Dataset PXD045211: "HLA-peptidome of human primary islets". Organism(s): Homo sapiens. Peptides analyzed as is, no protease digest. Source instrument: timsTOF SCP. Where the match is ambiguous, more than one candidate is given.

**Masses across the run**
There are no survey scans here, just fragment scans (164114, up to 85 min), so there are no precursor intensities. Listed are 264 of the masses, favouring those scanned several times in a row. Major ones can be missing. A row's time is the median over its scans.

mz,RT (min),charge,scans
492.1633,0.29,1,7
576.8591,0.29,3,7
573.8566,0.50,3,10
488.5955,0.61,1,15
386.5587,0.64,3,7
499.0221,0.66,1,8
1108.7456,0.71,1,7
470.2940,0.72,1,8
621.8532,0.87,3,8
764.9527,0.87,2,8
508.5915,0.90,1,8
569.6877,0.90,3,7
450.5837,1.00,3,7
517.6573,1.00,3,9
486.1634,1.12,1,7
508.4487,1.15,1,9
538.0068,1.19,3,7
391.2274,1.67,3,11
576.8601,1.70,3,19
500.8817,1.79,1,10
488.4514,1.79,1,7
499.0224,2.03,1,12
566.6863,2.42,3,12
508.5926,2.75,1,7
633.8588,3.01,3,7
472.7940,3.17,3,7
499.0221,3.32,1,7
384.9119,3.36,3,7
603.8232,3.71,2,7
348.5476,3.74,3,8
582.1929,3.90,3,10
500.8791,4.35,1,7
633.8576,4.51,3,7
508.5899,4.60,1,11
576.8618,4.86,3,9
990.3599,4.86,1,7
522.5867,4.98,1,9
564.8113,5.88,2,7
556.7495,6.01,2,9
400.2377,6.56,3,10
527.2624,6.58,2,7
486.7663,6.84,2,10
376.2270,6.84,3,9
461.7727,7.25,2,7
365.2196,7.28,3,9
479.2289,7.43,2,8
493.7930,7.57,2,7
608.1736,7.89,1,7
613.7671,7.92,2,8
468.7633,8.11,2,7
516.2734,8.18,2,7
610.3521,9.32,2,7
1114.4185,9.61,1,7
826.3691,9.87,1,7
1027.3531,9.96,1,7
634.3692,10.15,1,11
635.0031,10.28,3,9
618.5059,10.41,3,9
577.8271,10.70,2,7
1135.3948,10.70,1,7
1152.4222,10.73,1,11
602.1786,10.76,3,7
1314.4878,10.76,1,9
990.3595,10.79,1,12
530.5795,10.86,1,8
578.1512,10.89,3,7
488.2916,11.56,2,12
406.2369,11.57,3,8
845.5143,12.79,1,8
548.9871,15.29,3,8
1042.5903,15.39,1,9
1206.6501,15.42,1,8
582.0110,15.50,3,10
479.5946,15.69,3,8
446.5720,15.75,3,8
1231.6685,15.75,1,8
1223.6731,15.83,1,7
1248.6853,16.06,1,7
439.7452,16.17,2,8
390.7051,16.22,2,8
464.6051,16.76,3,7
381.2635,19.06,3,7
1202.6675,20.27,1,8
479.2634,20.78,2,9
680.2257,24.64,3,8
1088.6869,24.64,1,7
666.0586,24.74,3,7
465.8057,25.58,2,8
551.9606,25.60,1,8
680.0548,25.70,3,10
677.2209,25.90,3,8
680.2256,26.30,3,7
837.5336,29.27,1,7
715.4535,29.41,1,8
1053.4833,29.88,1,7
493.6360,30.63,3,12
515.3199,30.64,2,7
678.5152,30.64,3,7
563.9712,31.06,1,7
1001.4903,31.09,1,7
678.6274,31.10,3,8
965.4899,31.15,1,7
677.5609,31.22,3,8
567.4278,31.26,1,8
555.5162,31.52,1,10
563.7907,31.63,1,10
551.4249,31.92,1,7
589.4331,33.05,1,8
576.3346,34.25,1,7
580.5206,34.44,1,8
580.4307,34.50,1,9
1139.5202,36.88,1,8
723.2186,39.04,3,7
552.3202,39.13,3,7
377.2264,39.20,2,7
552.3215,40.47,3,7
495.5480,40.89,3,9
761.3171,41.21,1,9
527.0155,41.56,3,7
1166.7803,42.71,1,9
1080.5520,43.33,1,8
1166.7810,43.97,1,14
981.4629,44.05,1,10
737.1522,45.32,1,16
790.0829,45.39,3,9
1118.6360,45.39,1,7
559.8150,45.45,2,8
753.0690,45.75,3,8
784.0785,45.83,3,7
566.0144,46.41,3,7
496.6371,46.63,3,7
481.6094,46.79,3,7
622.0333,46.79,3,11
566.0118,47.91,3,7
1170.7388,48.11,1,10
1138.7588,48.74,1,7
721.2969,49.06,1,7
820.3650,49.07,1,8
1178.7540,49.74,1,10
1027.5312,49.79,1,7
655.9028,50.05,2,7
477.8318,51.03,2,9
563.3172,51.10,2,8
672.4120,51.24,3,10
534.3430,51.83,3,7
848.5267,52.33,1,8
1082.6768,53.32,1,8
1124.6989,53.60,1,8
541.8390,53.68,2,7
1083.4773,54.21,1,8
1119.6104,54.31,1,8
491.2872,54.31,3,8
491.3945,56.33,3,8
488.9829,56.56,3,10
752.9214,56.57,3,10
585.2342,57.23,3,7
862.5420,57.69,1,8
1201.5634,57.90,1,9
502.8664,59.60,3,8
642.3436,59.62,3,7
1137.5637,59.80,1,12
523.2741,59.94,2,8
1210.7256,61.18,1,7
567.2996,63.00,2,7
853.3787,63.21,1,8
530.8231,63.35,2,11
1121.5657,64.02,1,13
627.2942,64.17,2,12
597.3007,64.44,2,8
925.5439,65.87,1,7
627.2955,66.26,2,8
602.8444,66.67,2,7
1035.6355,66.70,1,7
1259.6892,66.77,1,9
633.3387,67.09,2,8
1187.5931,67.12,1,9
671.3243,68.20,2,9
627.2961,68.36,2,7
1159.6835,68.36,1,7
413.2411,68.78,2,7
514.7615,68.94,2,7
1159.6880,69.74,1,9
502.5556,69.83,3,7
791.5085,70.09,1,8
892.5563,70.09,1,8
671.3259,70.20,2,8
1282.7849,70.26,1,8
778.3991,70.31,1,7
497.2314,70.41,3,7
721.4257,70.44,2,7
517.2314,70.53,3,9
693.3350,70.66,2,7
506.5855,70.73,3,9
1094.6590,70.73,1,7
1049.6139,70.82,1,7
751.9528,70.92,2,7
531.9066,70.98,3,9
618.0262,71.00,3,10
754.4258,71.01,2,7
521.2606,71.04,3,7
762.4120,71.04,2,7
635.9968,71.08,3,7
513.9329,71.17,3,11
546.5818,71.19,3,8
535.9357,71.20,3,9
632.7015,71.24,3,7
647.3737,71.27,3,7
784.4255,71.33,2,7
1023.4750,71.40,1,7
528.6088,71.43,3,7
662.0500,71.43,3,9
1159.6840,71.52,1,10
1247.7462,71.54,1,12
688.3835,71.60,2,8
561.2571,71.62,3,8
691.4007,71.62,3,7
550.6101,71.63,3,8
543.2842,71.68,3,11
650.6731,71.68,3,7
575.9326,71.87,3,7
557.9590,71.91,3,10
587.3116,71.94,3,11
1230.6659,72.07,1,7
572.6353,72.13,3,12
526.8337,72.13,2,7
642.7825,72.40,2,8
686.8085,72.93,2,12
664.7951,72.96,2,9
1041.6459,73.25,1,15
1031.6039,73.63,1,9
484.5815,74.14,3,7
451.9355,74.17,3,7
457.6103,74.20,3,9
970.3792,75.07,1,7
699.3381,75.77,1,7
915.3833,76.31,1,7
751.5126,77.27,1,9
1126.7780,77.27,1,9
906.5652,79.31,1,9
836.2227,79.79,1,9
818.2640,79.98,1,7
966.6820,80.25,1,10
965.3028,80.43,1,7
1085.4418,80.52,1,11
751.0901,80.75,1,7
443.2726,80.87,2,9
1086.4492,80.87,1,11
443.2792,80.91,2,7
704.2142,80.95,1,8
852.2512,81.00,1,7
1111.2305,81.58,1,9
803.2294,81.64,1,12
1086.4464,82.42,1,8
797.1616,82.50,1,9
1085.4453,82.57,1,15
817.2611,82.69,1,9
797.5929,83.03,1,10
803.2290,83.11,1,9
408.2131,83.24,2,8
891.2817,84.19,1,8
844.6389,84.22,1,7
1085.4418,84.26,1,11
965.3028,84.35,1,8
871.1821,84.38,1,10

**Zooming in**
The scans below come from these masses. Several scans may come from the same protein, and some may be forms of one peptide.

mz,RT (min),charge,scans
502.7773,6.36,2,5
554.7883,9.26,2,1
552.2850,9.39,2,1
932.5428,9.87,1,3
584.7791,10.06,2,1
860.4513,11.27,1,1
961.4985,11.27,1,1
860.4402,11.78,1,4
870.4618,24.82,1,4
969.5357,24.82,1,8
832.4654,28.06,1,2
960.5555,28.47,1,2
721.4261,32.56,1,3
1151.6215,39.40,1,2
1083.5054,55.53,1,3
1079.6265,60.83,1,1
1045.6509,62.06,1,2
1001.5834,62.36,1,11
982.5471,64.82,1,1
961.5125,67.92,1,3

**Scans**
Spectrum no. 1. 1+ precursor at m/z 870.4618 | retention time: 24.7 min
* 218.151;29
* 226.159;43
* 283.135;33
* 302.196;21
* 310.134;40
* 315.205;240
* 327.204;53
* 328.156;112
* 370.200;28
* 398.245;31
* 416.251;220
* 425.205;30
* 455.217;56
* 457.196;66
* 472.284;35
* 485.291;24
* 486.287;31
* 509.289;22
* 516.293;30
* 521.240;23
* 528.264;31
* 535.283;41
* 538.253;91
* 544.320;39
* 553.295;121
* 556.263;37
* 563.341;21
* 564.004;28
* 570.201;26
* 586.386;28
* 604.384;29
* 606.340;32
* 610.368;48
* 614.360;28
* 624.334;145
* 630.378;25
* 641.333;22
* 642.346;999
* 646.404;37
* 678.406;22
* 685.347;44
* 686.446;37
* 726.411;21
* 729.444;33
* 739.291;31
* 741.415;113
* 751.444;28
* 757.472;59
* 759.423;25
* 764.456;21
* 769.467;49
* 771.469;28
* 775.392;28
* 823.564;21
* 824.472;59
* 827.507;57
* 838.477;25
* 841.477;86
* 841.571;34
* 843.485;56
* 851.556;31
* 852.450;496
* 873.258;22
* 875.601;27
Sequence: EVPETPKA (prob. 0.95)
From: Melanoma-associated antigen D2 (MAGED2, Q9UNF1)
Assigned peaks:
218.151  y2
226.159  internal PK
315.205  y3
327.204  internal TPK
328.156  internal PET
398.245  y4-H2O
416.251  y4
425.205  internal PETP
455.217  b4
528.264  y5-NH3
538.253  b5-H2O
553.295  internal PETPK
556.263  b5
624.334  y6-H2O
642.346  y6
741.415  y7
852.450  p-H2O

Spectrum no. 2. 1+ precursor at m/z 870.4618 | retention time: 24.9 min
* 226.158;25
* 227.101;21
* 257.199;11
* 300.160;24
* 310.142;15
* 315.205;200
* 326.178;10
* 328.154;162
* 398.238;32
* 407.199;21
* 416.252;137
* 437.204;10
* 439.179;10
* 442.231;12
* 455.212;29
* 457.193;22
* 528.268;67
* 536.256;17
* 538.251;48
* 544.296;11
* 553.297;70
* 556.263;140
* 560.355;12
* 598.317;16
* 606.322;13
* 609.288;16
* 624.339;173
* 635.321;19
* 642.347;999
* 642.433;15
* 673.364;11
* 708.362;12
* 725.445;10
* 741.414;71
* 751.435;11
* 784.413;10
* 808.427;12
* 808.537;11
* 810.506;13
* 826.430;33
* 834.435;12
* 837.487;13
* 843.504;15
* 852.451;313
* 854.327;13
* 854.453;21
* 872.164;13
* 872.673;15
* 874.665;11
Same precursor as scan 1 and at about the same time. Shared peaks include that scan's b4, b5, y3, y4, y6 and y7.
Sequence: EVPETPKA (prob. 0.95)
From: Melanoma-associated antigen D2 (MAGED2, Q9UNF1)
Assigned peaks:
226.158  internal PK
227.101  internal PE
310.142  internal PET-H2O
315.205  y3
326.178  b3
328.154  internal PET
398.238  y4-H2O
416.252  y4
437.204  b4-H2O
455.212  b4
528.268  y5-NH3
538.251  b5-H2O
553.297  internal PETPK
556.263  b5
624.339  y6-H2O
642.347  y6
741.414  y7
852.451  p-H2O

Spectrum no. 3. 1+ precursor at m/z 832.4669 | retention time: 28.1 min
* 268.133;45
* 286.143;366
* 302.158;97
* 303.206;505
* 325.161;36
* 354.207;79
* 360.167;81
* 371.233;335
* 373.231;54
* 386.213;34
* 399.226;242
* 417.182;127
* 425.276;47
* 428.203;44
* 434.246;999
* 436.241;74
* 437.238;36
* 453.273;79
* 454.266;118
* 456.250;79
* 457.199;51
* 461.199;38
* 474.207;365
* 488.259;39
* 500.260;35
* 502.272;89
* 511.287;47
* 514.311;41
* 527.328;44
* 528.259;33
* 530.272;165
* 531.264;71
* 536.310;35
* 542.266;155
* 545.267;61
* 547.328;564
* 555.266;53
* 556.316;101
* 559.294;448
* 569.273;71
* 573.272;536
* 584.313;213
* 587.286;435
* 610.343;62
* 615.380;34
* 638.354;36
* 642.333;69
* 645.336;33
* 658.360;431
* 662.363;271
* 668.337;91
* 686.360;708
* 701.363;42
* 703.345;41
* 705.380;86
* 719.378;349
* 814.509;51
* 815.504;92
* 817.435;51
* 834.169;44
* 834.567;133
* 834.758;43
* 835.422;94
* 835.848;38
Sequence: LGDIMGVK (prob. 0.99)
From: Pre-mRNA-splicing factor ATP-dependent RNA helicase PRP16 (DHX38, Q92620)
Assigned peaks:
286.143  b3
302.158  internal IMG
303.206  y3
360.167  internal DIM
371.233  a4
399.226  b4
417.182  internal GDIM
434.246  y4
502.272  a5
530.272  b5
547.328  y5
559.294  a6
569.273  b6-H2O
587.286  b6
645.336  y6-NH3
658.360  a7
662.363  y6
668.337  b7-H2O
686.360  b7
701.363  y7-H2O
719.378  y7

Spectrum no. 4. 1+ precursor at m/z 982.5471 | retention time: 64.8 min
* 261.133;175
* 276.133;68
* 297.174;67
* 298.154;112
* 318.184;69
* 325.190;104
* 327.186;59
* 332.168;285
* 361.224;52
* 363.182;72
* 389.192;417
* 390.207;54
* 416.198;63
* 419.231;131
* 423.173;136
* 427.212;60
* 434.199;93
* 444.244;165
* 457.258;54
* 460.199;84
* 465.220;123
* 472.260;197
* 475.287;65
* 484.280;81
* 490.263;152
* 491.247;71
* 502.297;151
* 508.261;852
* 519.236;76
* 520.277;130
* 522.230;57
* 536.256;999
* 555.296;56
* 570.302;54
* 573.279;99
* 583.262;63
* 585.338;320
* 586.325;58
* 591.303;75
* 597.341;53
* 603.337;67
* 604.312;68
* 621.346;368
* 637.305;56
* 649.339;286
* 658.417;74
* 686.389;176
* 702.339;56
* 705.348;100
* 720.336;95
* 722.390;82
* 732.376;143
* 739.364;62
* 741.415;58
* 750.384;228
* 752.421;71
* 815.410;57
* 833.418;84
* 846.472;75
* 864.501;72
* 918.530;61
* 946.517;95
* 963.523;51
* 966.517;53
Sequence: M(ox)LAGFITTL (prob. 0.99)
From: Transmembrane protein 242 (TMEM242, Q9NWH2)
Assigned peaks:
261.133  b2
276.133  internal AGF
318.184  internal GFI
325.190  b4-CH4SO
332.168  b3
389.192  b4
419.231  internal GFIT
472.260  b5-CH4SO
508.261  a5
536.256  b5
585.338  b6-CH4SO
621.346  a6
649.339  b6
686.389  b7-CH4SO
722.390  y7
732.376  b7-H2O
750.384  b7
833.418  b8-H2O
918.530  p-CH4SO

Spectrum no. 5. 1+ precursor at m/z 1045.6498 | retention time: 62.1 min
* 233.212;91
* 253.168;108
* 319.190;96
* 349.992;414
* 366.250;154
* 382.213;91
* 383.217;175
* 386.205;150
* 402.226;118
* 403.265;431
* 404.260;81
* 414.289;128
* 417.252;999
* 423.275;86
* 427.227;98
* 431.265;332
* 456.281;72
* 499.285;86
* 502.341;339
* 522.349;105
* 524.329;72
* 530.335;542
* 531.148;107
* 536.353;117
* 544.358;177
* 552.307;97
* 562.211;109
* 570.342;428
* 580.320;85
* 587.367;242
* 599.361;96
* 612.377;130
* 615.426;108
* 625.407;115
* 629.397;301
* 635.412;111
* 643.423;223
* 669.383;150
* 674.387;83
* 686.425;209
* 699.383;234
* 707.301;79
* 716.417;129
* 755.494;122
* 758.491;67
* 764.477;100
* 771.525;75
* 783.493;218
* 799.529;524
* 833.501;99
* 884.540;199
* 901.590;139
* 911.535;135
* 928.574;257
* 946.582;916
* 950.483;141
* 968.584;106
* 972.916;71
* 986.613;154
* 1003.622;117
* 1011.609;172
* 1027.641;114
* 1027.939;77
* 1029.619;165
Sequence: VLFGLLREV (prob. 0.99)
From: Pre-mRNA-splicing factor ATP-dependent RNA helicase PRP16 (DHX38, Q92620)
Assigned peaks:
417.252  b4
431.265  internal LFGL
499.285  y4-NH3
502.341  a5
530.335  b5
612.377  y5-NH3
615.426  a6
625.407  b6-H2O
629.397  y5
643.423  b6
669.383  y6-NH3
686.425  y6
771.525  a7
799.529  b7
833.501  y7
911.535  b8-NH3
928.574  b8
946.582  y8
1027.641  p-H2O

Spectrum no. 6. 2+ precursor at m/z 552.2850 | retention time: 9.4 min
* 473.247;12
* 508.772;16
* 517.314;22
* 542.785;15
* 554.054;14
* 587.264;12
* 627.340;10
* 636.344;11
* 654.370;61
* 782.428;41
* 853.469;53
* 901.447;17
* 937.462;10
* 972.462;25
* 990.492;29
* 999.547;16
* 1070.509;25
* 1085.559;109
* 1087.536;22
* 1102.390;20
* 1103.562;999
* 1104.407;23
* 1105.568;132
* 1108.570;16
Sequence: SYAQHTRQL (prob. 0.90)
From: WD repeat and FYVE domain-containing protein 2 (WDFY2, Q96P53)
Assigned peaks:
508.772  y8^2+
517.314  y4
587.264  b5
654.370  y5
782.428  y6
853.469  y7
972.462  b8
1103.562  p

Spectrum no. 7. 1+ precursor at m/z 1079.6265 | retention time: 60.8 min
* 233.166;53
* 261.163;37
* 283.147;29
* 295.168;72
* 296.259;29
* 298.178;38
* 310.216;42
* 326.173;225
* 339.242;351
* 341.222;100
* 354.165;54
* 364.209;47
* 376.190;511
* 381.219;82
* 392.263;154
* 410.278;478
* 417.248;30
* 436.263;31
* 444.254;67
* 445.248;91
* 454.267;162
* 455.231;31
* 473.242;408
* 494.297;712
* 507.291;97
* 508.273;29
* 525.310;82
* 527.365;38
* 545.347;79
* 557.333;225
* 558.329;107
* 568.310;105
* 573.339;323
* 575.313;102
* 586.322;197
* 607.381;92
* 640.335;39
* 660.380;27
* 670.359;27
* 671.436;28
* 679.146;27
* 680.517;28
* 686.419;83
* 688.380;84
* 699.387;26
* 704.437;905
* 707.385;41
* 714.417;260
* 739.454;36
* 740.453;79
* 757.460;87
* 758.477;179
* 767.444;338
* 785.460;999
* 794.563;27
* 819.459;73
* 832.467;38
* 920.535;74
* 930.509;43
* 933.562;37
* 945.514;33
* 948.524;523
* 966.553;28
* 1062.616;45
Sequence: FLDPIKAYL (prob. 0.99)
From: Adhesion G protein-coupled receptor F5 (ADGRF5, Q8IZF2)
Assigned peaks:
233.166  a2
261.163  b2
295.168  y2
326.173  internal LDP
339.242  internal PIK
376.190  b3
410.278  internal PIKA
445.248  a4
454.267  internal DPIK
455.231  b4-H2O
473.242  b4
494.297  y4
558.329  a5
568.310  b5-H2O
573.339  internal PIKAY
586.322  b5
607.381  y5
686.419  a6
704.437  y6
714.417  b6
757.460  a7
767.444  b7-H2O
785.460  b7
819.459  y7
920.535  a8
930.509  b8-H2O
948.524  b8
1062.616  p-NH3

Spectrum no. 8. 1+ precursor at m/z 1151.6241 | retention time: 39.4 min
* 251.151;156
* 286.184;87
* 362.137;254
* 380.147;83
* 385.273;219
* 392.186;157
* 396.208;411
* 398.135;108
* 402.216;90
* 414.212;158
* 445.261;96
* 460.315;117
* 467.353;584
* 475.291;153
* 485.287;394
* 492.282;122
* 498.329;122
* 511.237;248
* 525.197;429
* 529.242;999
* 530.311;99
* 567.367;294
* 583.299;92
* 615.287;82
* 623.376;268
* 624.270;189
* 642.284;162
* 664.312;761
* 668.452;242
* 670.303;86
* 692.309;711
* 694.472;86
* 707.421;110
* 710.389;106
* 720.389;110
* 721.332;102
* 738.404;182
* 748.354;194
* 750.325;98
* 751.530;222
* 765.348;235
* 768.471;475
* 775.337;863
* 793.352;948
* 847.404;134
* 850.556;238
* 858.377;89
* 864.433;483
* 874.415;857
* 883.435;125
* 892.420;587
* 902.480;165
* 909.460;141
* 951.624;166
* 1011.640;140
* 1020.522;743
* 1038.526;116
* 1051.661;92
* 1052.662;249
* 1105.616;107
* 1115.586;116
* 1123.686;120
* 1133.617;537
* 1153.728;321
Sequence: HLYDYTVKL (prob. 0.99)
From: Huntingtin-interacting protein 1 (HIP1, O00291)
Assigned peaks:
251.151  b2
362.137  internal DYT-H2O
380.147  internal DYT
392.186  internal LYD
414.212  b3
460.315  y4
492.282  internal YTVK
511.237  b4-H2O
529.242  b4
623.376  y5
664.312  a5
692.309  b5
720.389  y6-H2O
738.404  y6
765.348  a6
775.337  b6-H2O
793.352  b6
864.433  a7
874.415  b7-H2O
892.420  b7
1020.522  b8
1133.617  p-H2O

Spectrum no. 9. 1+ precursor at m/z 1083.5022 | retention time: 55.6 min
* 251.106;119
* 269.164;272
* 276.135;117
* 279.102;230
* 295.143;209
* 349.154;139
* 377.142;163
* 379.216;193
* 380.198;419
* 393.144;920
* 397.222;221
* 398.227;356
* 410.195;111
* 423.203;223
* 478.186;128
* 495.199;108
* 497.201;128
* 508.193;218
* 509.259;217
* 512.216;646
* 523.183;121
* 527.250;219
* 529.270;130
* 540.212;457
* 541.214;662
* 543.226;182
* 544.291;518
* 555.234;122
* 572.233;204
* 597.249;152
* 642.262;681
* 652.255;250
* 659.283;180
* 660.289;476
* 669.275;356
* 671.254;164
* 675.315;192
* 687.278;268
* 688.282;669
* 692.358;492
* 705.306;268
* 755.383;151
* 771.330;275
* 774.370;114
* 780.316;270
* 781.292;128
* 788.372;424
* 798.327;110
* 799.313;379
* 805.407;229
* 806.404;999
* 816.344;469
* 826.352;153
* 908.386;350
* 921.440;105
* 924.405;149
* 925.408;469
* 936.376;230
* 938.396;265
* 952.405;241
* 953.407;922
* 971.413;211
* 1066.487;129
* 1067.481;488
Sequence: YDNFFQHL (prob. 0.99)
From: CLIP-associating protein 1 (CLASP1, Q7Z460)
Assigned peaks:
251.106  a2
269.164  y2
279.102  b2
379.216  y3-H2O
393.144  b3
397.222  y3
423.203  internal FFQ
512.216  a4
523.183  b4-NH3
540.212  b4
544.291  y4
659.283  a5
669.275  b5-H2O
687.278  b5
788.372  y6-NH3
798.327  b6-NH3
805.407  y6
924.405  a7
952.405  b7
1066.487  p-NH3

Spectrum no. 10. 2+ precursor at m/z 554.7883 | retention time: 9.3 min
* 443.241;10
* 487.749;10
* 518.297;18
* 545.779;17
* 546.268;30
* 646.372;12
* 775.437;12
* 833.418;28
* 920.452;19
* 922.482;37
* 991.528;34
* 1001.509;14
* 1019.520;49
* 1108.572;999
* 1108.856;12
Sequence: GEFEKGGKSVA (prob. 0.99)
From: Dedicator of cytokinesis protein 4 (DOCK4, Q8N1I0)
Assigned peaks:
518.297  y6
545.779  p-H2O^2+
546.268  p-NH3^2+
775.437  y8
833.418  b8
920.452  b9
991.528  a10
1001.509  b10-H2O
1019.520  b10
1108.572  p

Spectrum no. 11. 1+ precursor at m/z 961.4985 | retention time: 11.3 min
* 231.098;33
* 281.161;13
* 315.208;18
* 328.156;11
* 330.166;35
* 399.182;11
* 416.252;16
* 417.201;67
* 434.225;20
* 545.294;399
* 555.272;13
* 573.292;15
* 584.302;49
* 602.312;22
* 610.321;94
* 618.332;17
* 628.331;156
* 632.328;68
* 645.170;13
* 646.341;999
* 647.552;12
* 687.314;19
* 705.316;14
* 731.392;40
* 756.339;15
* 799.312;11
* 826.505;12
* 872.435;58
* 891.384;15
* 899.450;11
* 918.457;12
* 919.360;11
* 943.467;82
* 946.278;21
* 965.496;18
Sequence: TEVSKTPEA (prob. 0.99)
From: Melanoma-associated antigen D2 (MAGED2, Q9UNF1)
Assigned peaks:
231.098  b2
315.208  internal VSK
328.156  internal TPE
330.166  b3
399.182  y4-H2O
416.252  internal VSKT
417.201  b4
545.294  b5
628.331  b6-H2O
632.328  y6
646.341  b6
731.392  y7
872.435  b8
943.467  p-H2O

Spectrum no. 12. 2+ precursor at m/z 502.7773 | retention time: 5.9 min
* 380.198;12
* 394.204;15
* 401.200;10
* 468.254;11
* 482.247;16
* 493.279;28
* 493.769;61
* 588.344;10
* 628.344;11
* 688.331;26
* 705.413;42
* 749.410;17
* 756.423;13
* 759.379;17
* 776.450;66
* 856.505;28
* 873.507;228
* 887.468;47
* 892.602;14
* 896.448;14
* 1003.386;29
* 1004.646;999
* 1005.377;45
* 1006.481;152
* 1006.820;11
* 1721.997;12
Sequence: MPATETKKV (prob. 0.99)
From: Melanoma-associated antigen D2 (MAGED2, Q9UNF1)
Assigned peaks:
380.198  b7^2+
401.200  b4
493.769  p-H2O^2+
705.413  y6
759.379  b7
776.450  y7
856.505  y8-NH3
873.507  y8
887.468  b8

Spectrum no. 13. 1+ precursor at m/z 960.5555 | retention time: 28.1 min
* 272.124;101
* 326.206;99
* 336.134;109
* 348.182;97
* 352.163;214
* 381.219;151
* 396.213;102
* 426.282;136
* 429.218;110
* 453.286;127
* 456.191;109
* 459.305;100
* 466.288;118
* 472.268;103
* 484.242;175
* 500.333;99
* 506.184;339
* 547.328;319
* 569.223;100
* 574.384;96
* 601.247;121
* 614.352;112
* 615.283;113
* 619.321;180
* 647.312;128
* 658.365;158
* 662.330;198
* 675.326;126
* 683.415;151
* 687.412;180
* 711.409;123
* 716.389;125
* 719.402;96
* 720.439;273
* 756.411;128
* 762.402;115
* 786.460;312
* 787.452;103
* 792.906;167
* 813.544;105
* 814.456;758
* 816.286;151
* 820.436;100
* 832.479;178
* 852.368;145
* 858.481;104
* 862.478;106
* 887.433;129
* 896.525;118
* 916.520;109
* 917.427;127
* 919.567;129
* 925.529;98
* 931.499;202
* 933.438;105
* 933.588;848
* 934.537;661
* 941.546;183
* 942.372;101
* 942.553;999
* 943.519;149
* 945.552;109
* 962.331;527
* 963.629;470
Relative to scan 3, the neutral mass is about 128.09 Da heavier. Shared peaks include scan 3's y5. Shifted by that mass: scan 3's b5 to 658.365 (b6 here), b7 to 814.456 (b8 here).
Sequence: KLGDIMGVK (prob. 0.99)
From: Pre-mRNA-splicing factor ATP-dependent RNA helicase PRP16 (DHX38, Q92620)
Assigned peaks:
396.213  b4-H2O
547.328  y5
658.365  b6
662.330  y6
719.402  y7
786.460  a8
787.452  a8 isotope
814.456  b8
832.479  y8
942.553  p-H2O
943.519  p-NH3

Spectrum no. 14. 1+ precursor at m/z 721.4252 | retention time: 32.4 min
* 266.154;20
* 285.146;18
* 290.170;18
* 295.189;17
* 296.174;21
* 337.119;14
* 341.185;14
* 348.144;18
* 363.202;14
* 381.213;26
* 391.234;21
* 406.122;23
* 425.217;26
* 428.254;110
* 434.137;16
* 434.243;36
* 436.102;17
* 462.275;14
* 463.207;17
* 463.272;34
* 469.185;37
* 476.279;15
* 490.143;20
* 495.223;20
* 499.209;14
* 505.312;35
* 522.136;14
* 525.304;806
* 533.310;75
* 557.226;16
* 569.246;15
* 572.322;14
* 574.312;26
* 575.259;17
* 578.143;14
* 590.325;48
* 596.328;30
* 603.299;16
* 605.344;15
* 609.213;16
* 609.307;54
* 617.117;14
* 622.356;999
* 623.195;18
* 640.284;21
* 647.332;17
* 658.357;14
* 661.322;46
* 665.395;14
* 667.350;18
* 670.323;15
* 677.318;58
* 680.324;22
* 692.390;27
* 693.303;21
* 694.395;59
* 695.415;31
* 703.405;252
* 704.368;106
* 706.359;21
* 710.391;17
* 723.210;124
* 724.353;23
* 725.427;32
Sequence: VPPPAAGI (prob. 0.98)
From: Cbp/p300-interacting transactivator 4 (CITED4, Q96RK1)
Assigned peaks:
266.154  internal PPA
363.202  internal PPPA
391.234  b4
428.254  y5
434.243  internal PPPAA
462.275  b5
505.312  a6
525.304  y6
533.310  b6
572.322  b7-H2O
590.325  b7
622.356  y7

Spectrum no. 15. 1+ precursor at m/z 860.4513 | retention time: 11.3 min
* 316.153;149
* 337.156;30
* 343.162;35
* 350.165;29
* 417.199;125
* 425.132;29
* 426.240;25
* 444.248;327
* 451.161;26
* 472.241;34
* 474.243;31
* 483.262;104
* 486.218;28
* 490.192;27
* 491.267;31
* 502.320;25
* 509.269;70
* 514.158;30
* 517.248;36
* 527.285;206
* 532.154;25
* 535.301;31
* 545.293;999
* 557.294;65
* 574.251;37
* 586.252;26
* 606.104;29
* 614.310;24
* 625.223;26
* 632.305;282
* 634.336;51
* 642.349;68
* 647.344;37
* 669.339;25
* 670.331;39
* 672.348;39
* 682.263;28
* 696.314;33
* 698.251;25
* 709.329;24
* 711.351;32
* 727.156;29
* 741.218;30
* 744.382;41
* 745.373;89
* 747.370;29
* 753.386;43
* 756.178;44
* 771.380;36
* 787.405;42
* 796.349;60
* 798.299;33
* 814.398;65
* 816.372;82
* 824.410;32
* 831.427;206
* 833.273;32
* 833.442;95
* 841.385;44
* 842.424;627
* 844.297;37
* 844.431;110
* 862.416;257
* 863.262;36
Against scan 11, this peptide measures about 101.05 Da lighter. Shifted by that mass: scan 11's b4 to 316.153 (b3 here), b5 to 444.248 (b4 here), b6 to 545.293 (b5 here), b8 to 771.380 (b7 here).
Sequence: EVSKTPEA (prob. 0.99)
From: Melanoma-associated antigen D2 (MAGED2, Q9UNF1)
Assigned peaks:
316.153  b3
417.199  y4
426.240  b4-H2O
444.248  b4
527.285  b5-H2O
545.293  b5
614.310  y6-H2O
642.349  b6
753.386  b7-H2O
771.380  b7
842.424  p-H2O

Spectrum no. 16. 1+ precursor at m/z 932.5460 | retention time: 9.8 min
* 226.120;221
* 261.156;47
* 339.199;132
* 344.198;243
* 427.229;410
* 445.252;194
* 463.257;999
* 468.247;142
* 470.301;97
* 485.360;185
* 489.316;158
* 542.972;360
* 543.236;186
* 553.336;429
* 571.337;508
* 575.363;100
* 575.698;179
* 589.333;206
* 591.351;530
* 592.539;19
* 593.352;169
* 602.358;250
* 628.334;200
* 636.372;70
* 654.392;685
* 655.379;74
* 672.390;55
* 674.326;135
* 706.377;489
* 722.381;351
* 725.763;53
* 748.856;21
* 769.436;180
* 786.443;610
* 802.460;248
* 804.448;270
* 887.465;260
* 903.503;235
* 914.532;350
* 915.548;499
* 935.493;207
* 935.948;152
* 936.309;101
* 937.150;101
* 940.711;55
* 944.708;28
Sequence: ILDKTTNK (prob. 0.99)
From: RNA-binding motif, single-stranded-interacting protein 2 (RBMS2, Q15434) (or a close relative)
Assigned peaks:
261.156  y2
344.198  y3-H2O
445.252  y4-H2O
463.257  y4
470.301  b4
553.336  b5-H2O
571.337  b5
591.351  y5
654.392  b6-H2O
655.379  b6-NH3
672.390  b6
706.377  y6
786.443  b7
914.532  p-H2O

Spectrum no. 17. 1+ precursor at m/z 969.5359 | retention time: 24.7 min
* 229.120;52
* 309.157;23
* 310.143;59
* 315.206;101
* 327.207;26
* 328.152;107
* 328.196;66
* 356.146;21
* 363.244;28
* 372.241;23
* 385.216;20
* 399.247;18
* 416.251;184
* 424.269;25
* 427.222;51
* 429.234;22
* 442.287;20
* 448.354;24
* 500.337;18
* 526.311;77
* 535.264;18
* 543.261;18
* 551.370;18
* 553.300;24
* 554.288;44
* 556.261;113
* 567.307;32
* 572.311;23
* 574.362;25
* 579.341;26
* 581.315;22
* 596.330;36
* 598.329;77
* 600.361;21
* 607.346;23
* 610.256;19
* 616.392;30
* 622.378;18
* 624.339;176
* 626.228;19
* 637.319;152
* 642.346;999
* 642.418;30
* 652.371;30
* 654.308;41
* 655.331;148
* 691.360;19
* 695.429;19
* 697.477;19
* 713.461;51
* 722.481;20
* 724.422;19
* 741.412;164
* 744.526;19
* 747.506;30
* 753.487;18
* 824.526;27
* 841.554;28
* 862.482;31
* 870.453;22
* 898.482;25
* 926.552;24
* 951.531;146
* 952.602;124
Relative to scan 1, this peptide measures about 99.07 Da heavier. Recurring here: scan 1's y3, y4, y6 and y7. Shifted by that mass: scan 1's b4 to 554.288 (b5 here), b5 to 655.331 (b6 here).
Sequence: VEVPETPKA (prob. 0.99)
From: Melanoma-associated antigen D2 (MAGED2, Q9UNF1)
Assigned peaks:
229.120  b2
310.143  internal PET-H2O
315.206  y3
327.207  internal TPK
328.152  internal PET
328.196  b3
416.251  y4
427.222  internal VPET
553.300  internal PETPK
554.288  b5
624.339  y6-H2O
637.319  b6-H2O
642.346  y6
655.331  b6
741.412  y7
862.482  b8-H2O
870.453  y8
951.531  p-H2O

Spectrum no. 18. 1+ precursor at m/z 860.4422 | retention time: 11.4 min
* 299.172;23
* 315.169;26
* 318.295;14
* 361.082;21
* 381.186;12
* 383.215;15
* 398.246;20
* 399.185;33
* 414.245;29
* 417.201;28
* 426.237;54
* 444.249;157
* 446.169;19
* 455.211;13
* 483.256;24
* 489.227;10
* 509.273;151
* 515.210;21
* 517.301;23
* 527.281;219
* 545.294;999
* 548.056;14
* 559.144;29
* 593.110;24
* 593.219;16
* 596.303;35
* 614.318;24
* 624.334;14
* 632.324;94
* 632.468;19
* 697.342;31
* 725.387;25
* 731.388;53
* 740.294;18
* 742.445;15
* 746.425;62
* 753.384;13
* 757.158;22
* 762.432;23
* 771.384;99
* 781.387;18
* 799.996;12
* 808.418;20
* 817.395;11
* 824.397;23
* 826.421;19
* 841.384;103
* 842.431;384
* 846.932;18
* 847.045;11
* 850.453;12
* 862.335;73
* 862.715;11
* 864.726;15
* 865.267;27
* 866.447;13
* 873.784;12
Same precursor as scan 15 and at about the same time. Recurring here: scan 15's b4, b5, b7 and y4.
Sequence: EVSKTPEA (prob. 0.98)
From: Melanoma-associated antigen D2 (MAGED2, Q9UNF1)
Assigned peaks:
399.185  y4-H2O
417.201  y4
426.237  b4-H2O
444.249  b4
517.301  a5
527.281  b5-H2O
545.294  b5
614.318  y6-H2O
624.334  b6-H2O
632.324  y6
731.388  y7
753.384  b7-H2O
771.384  b7
842.431  p-H2O

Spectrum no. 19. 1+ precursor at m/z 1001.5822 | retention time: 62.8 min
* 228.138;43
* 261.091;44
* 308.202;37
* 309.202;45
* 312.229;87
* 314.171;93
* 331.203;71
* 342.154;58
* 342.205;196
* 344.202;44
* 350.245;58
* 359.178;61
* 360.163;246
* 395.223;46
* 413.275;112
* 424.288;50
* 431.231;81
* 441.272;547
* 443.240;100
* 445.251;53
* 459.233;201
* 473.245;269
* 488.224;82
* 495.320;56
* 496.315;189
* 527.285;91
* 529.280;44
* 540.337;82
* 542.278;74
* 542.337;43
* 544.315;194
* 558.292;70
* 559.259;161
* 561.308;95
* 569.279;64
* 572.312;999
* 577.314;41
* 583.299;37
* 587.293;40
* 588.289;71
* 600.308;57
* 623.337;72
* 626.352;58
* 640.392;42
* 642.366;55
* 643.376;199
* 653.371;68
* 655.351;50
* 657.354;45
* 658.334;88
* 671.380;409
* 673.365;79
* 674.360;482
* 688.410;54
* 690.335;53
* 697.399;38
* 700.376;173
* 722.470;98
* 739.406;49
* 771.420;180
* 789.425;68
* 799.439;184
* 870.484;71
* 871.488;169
Sequence: VLVEMVQAL (prob. 0.99)
From: Serine palmitoyltransferase 1 (SPTLC1, O15269)
Assigned peaks:
312.229  b3
331.203  y3
342.154  internal VEM-H2O
342.205  internal LVE
359.178  internal MVQ
360.163  internal VEM
413.275  a4
441.272  b4
459.233  internal VEMV
473.245  internal LVEM
488.224  internal EMVQ
544.315  a5
561.308  y5
572.312  b5
653.371  b6-H2O
671.380  b6
789.425  y7
799.439  b7
870.484  b8

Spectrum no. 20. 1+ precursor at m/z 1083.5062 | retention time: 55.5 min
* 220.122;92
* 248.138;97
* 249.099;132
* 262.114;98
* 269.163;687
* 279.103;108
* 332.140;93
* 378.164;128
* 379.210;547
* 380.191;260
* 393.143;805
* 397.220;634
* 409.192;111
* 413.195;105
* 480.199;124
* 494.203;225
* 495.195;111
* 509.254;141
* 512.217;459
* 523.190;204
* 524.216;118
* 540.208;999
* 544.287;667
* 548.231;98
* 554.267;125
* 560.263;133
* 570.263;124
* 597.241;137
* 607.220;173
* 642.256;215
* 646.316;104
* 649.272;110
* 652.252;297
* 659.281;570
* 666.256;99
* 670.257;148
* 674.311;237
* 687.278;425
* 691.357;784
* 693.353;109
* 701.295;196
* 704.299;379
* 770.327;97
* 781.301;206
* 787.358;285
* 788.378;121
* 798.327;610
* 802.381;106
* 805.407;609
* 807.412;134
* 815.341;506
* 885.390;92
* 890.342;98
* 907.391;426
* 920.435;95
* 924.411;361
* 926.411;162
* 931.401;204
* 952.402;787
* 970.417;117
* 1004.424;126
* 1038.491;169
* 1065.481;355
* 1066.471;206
The same precursor as scan 9 and at about the same time. Recurring here: scan 9's b3, b4, b5, b7, y2, y3, y4 and y6.
Sequence: YDNFFQHL (prob. 0.99)
From: CLIP-associating protein 1 (CLASP1, Q7Z460)
Assigned peaks:
269.163  y2
279.103  b2
379.210  y3-H2O
393.143  b3
397.220  y3
409.192  internal NFF
413.195  internal FQH
512.217  a4
523.190  b4-NH3
524.216  internal DNFF
540.208  b4
544.287  y4
560.263  internal FFQH
659.281  a5
670.257  b5-NH3
687.278  b5
691.357  y5
788.378  y6-NH3
798.327  b6-NH3
805.407  y6
815.341  b6
920.435  y7
924.411  a7
952.402  b7
1065.481  p-H2O
1066.471  p-NH3

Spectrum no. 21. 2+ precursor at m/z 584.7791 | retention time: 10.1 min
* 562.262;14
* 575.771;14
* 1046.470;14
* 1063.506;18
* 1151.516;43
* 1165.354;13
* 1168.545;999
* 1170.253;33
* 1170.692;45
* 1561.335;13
Sequence: REFEKMNQS (prob. 0.90)
From: DNA mismatch repair protein Msh6 (MSH6, P52701)
Assigned peaks:
562.262  b4
575.771  p-H2O^2+
1046.470  b8-NH3
1063.506  b8
1168.545  p

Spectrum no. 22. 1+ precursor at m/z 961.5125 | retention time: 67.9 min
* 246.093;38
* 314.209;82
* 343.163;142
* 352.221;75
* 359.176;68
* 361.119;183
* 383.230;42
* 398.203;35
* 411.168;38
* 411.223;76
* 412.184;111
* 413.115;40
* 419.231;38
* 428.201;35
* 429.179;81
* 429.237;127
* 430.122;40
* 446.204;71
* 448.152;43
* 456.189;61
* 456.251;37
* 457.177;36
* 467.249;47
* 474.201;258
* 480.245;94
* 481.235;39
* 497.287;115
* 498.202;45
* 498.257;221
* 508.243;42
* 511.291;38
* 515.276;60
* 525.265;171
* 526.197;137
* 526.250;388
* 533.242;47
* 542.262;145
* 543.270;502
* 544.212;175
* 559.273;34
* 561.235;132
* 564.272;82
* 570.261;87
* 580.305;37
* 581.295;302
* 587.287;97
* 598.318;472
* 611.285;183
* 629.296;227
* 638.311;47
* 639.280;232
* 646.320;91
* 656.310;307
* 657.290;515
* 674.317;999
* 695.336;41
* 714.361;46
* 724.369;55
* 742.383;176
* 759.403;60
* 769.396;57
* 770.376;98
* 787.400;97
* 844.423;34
Sequence: SLLDNMIGV (prob. 0.99)
From: Unconventional myosin-Ib (MYO1B, O43795)
Assigned peaks:
246.093  internal NM
314.209  b3
343.163  internal LDN
359.176  internal NMI
361.119  internal DNM
411.223  b4-H2O
419.231  y4
429.237  b4
456.251  internal LLDN
474.201  internal LDNM
515.276  a5
525.265  b5-H2O
526.250  b5-NH3
543.270  b5
646.320  a6
656.310  b6-H2O
657.290  b6-NH3
674.317  b6
759.403  a7
769.396  b7-H2O
770.376  b7-NH3
787.400  b7
844.423  b8

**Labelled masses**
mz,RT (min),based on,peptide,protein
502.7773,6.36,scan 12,MPATETKKV,MAGED2
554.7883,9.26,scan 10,GEFEKGGKSVA,DOCK4
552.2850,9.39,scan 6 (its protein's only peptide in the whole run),SYAQHTRQL,WDFY2 (rests on one peptide)
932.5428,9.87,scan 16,ILDKTTNK,RBMS2 (or a close relative)
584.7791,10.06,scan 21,REFEKMNQS,MSH6
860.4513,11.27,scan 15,EVSKTPEA,MAGED2
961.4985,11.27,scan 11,TEVSKTPEA,MAGED2
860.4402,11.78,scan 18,EVSKTPEA,MAGED2
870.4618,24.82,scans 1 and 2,EVPETPKA,MAGED2
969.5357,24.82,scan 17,VEVPETPKA,MAGED2
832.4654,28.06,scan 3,LGDIMGVK,DHX38
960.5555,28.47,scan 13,KLGDIMGVK,DHX38
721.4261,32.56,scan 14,VPPPAAGI,CITED4
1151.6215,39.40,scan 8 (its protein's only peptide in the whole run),HLYDYTVKL,HIP1 (rests on one peptide)
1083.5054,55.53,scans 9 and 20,YDNFFQHL,CLASP1
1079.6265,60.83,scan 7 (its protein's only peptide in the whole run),FLDPIKAYL,ADGRF5 (rests on one peptide)
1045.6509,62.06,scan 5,VLFGLLREV,DHX38
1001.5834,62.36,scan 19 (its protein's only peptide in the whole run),VLVEMVQAL,SPTLC1 (rests on one peptide)
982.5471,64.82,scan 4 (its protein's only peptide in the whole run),M(ox)LAGFITTL,TMEM242 (rests on one peptide)
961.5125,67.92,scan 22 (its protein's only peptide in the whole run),SLLDNMIGV,MYO1B (rests on one peptide)

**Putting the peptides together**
- Scans 1, 2, 11, 12, 15, 17 and 18: 5 peptides of Melanoma-associated antigen D2 (MAGED2, Q9UNF1). These scans cover residues 37-45, 67-75 and 118-126 of its 606 residues.
- Scans 3, 5 and 13: 3 peptides of Pre-mRNA-splicing factor ATP-dependent RNA helicase PRP16 (DHX38, Q92620). These scans cover residues 474-482 and 663-671 of its 1227 residues.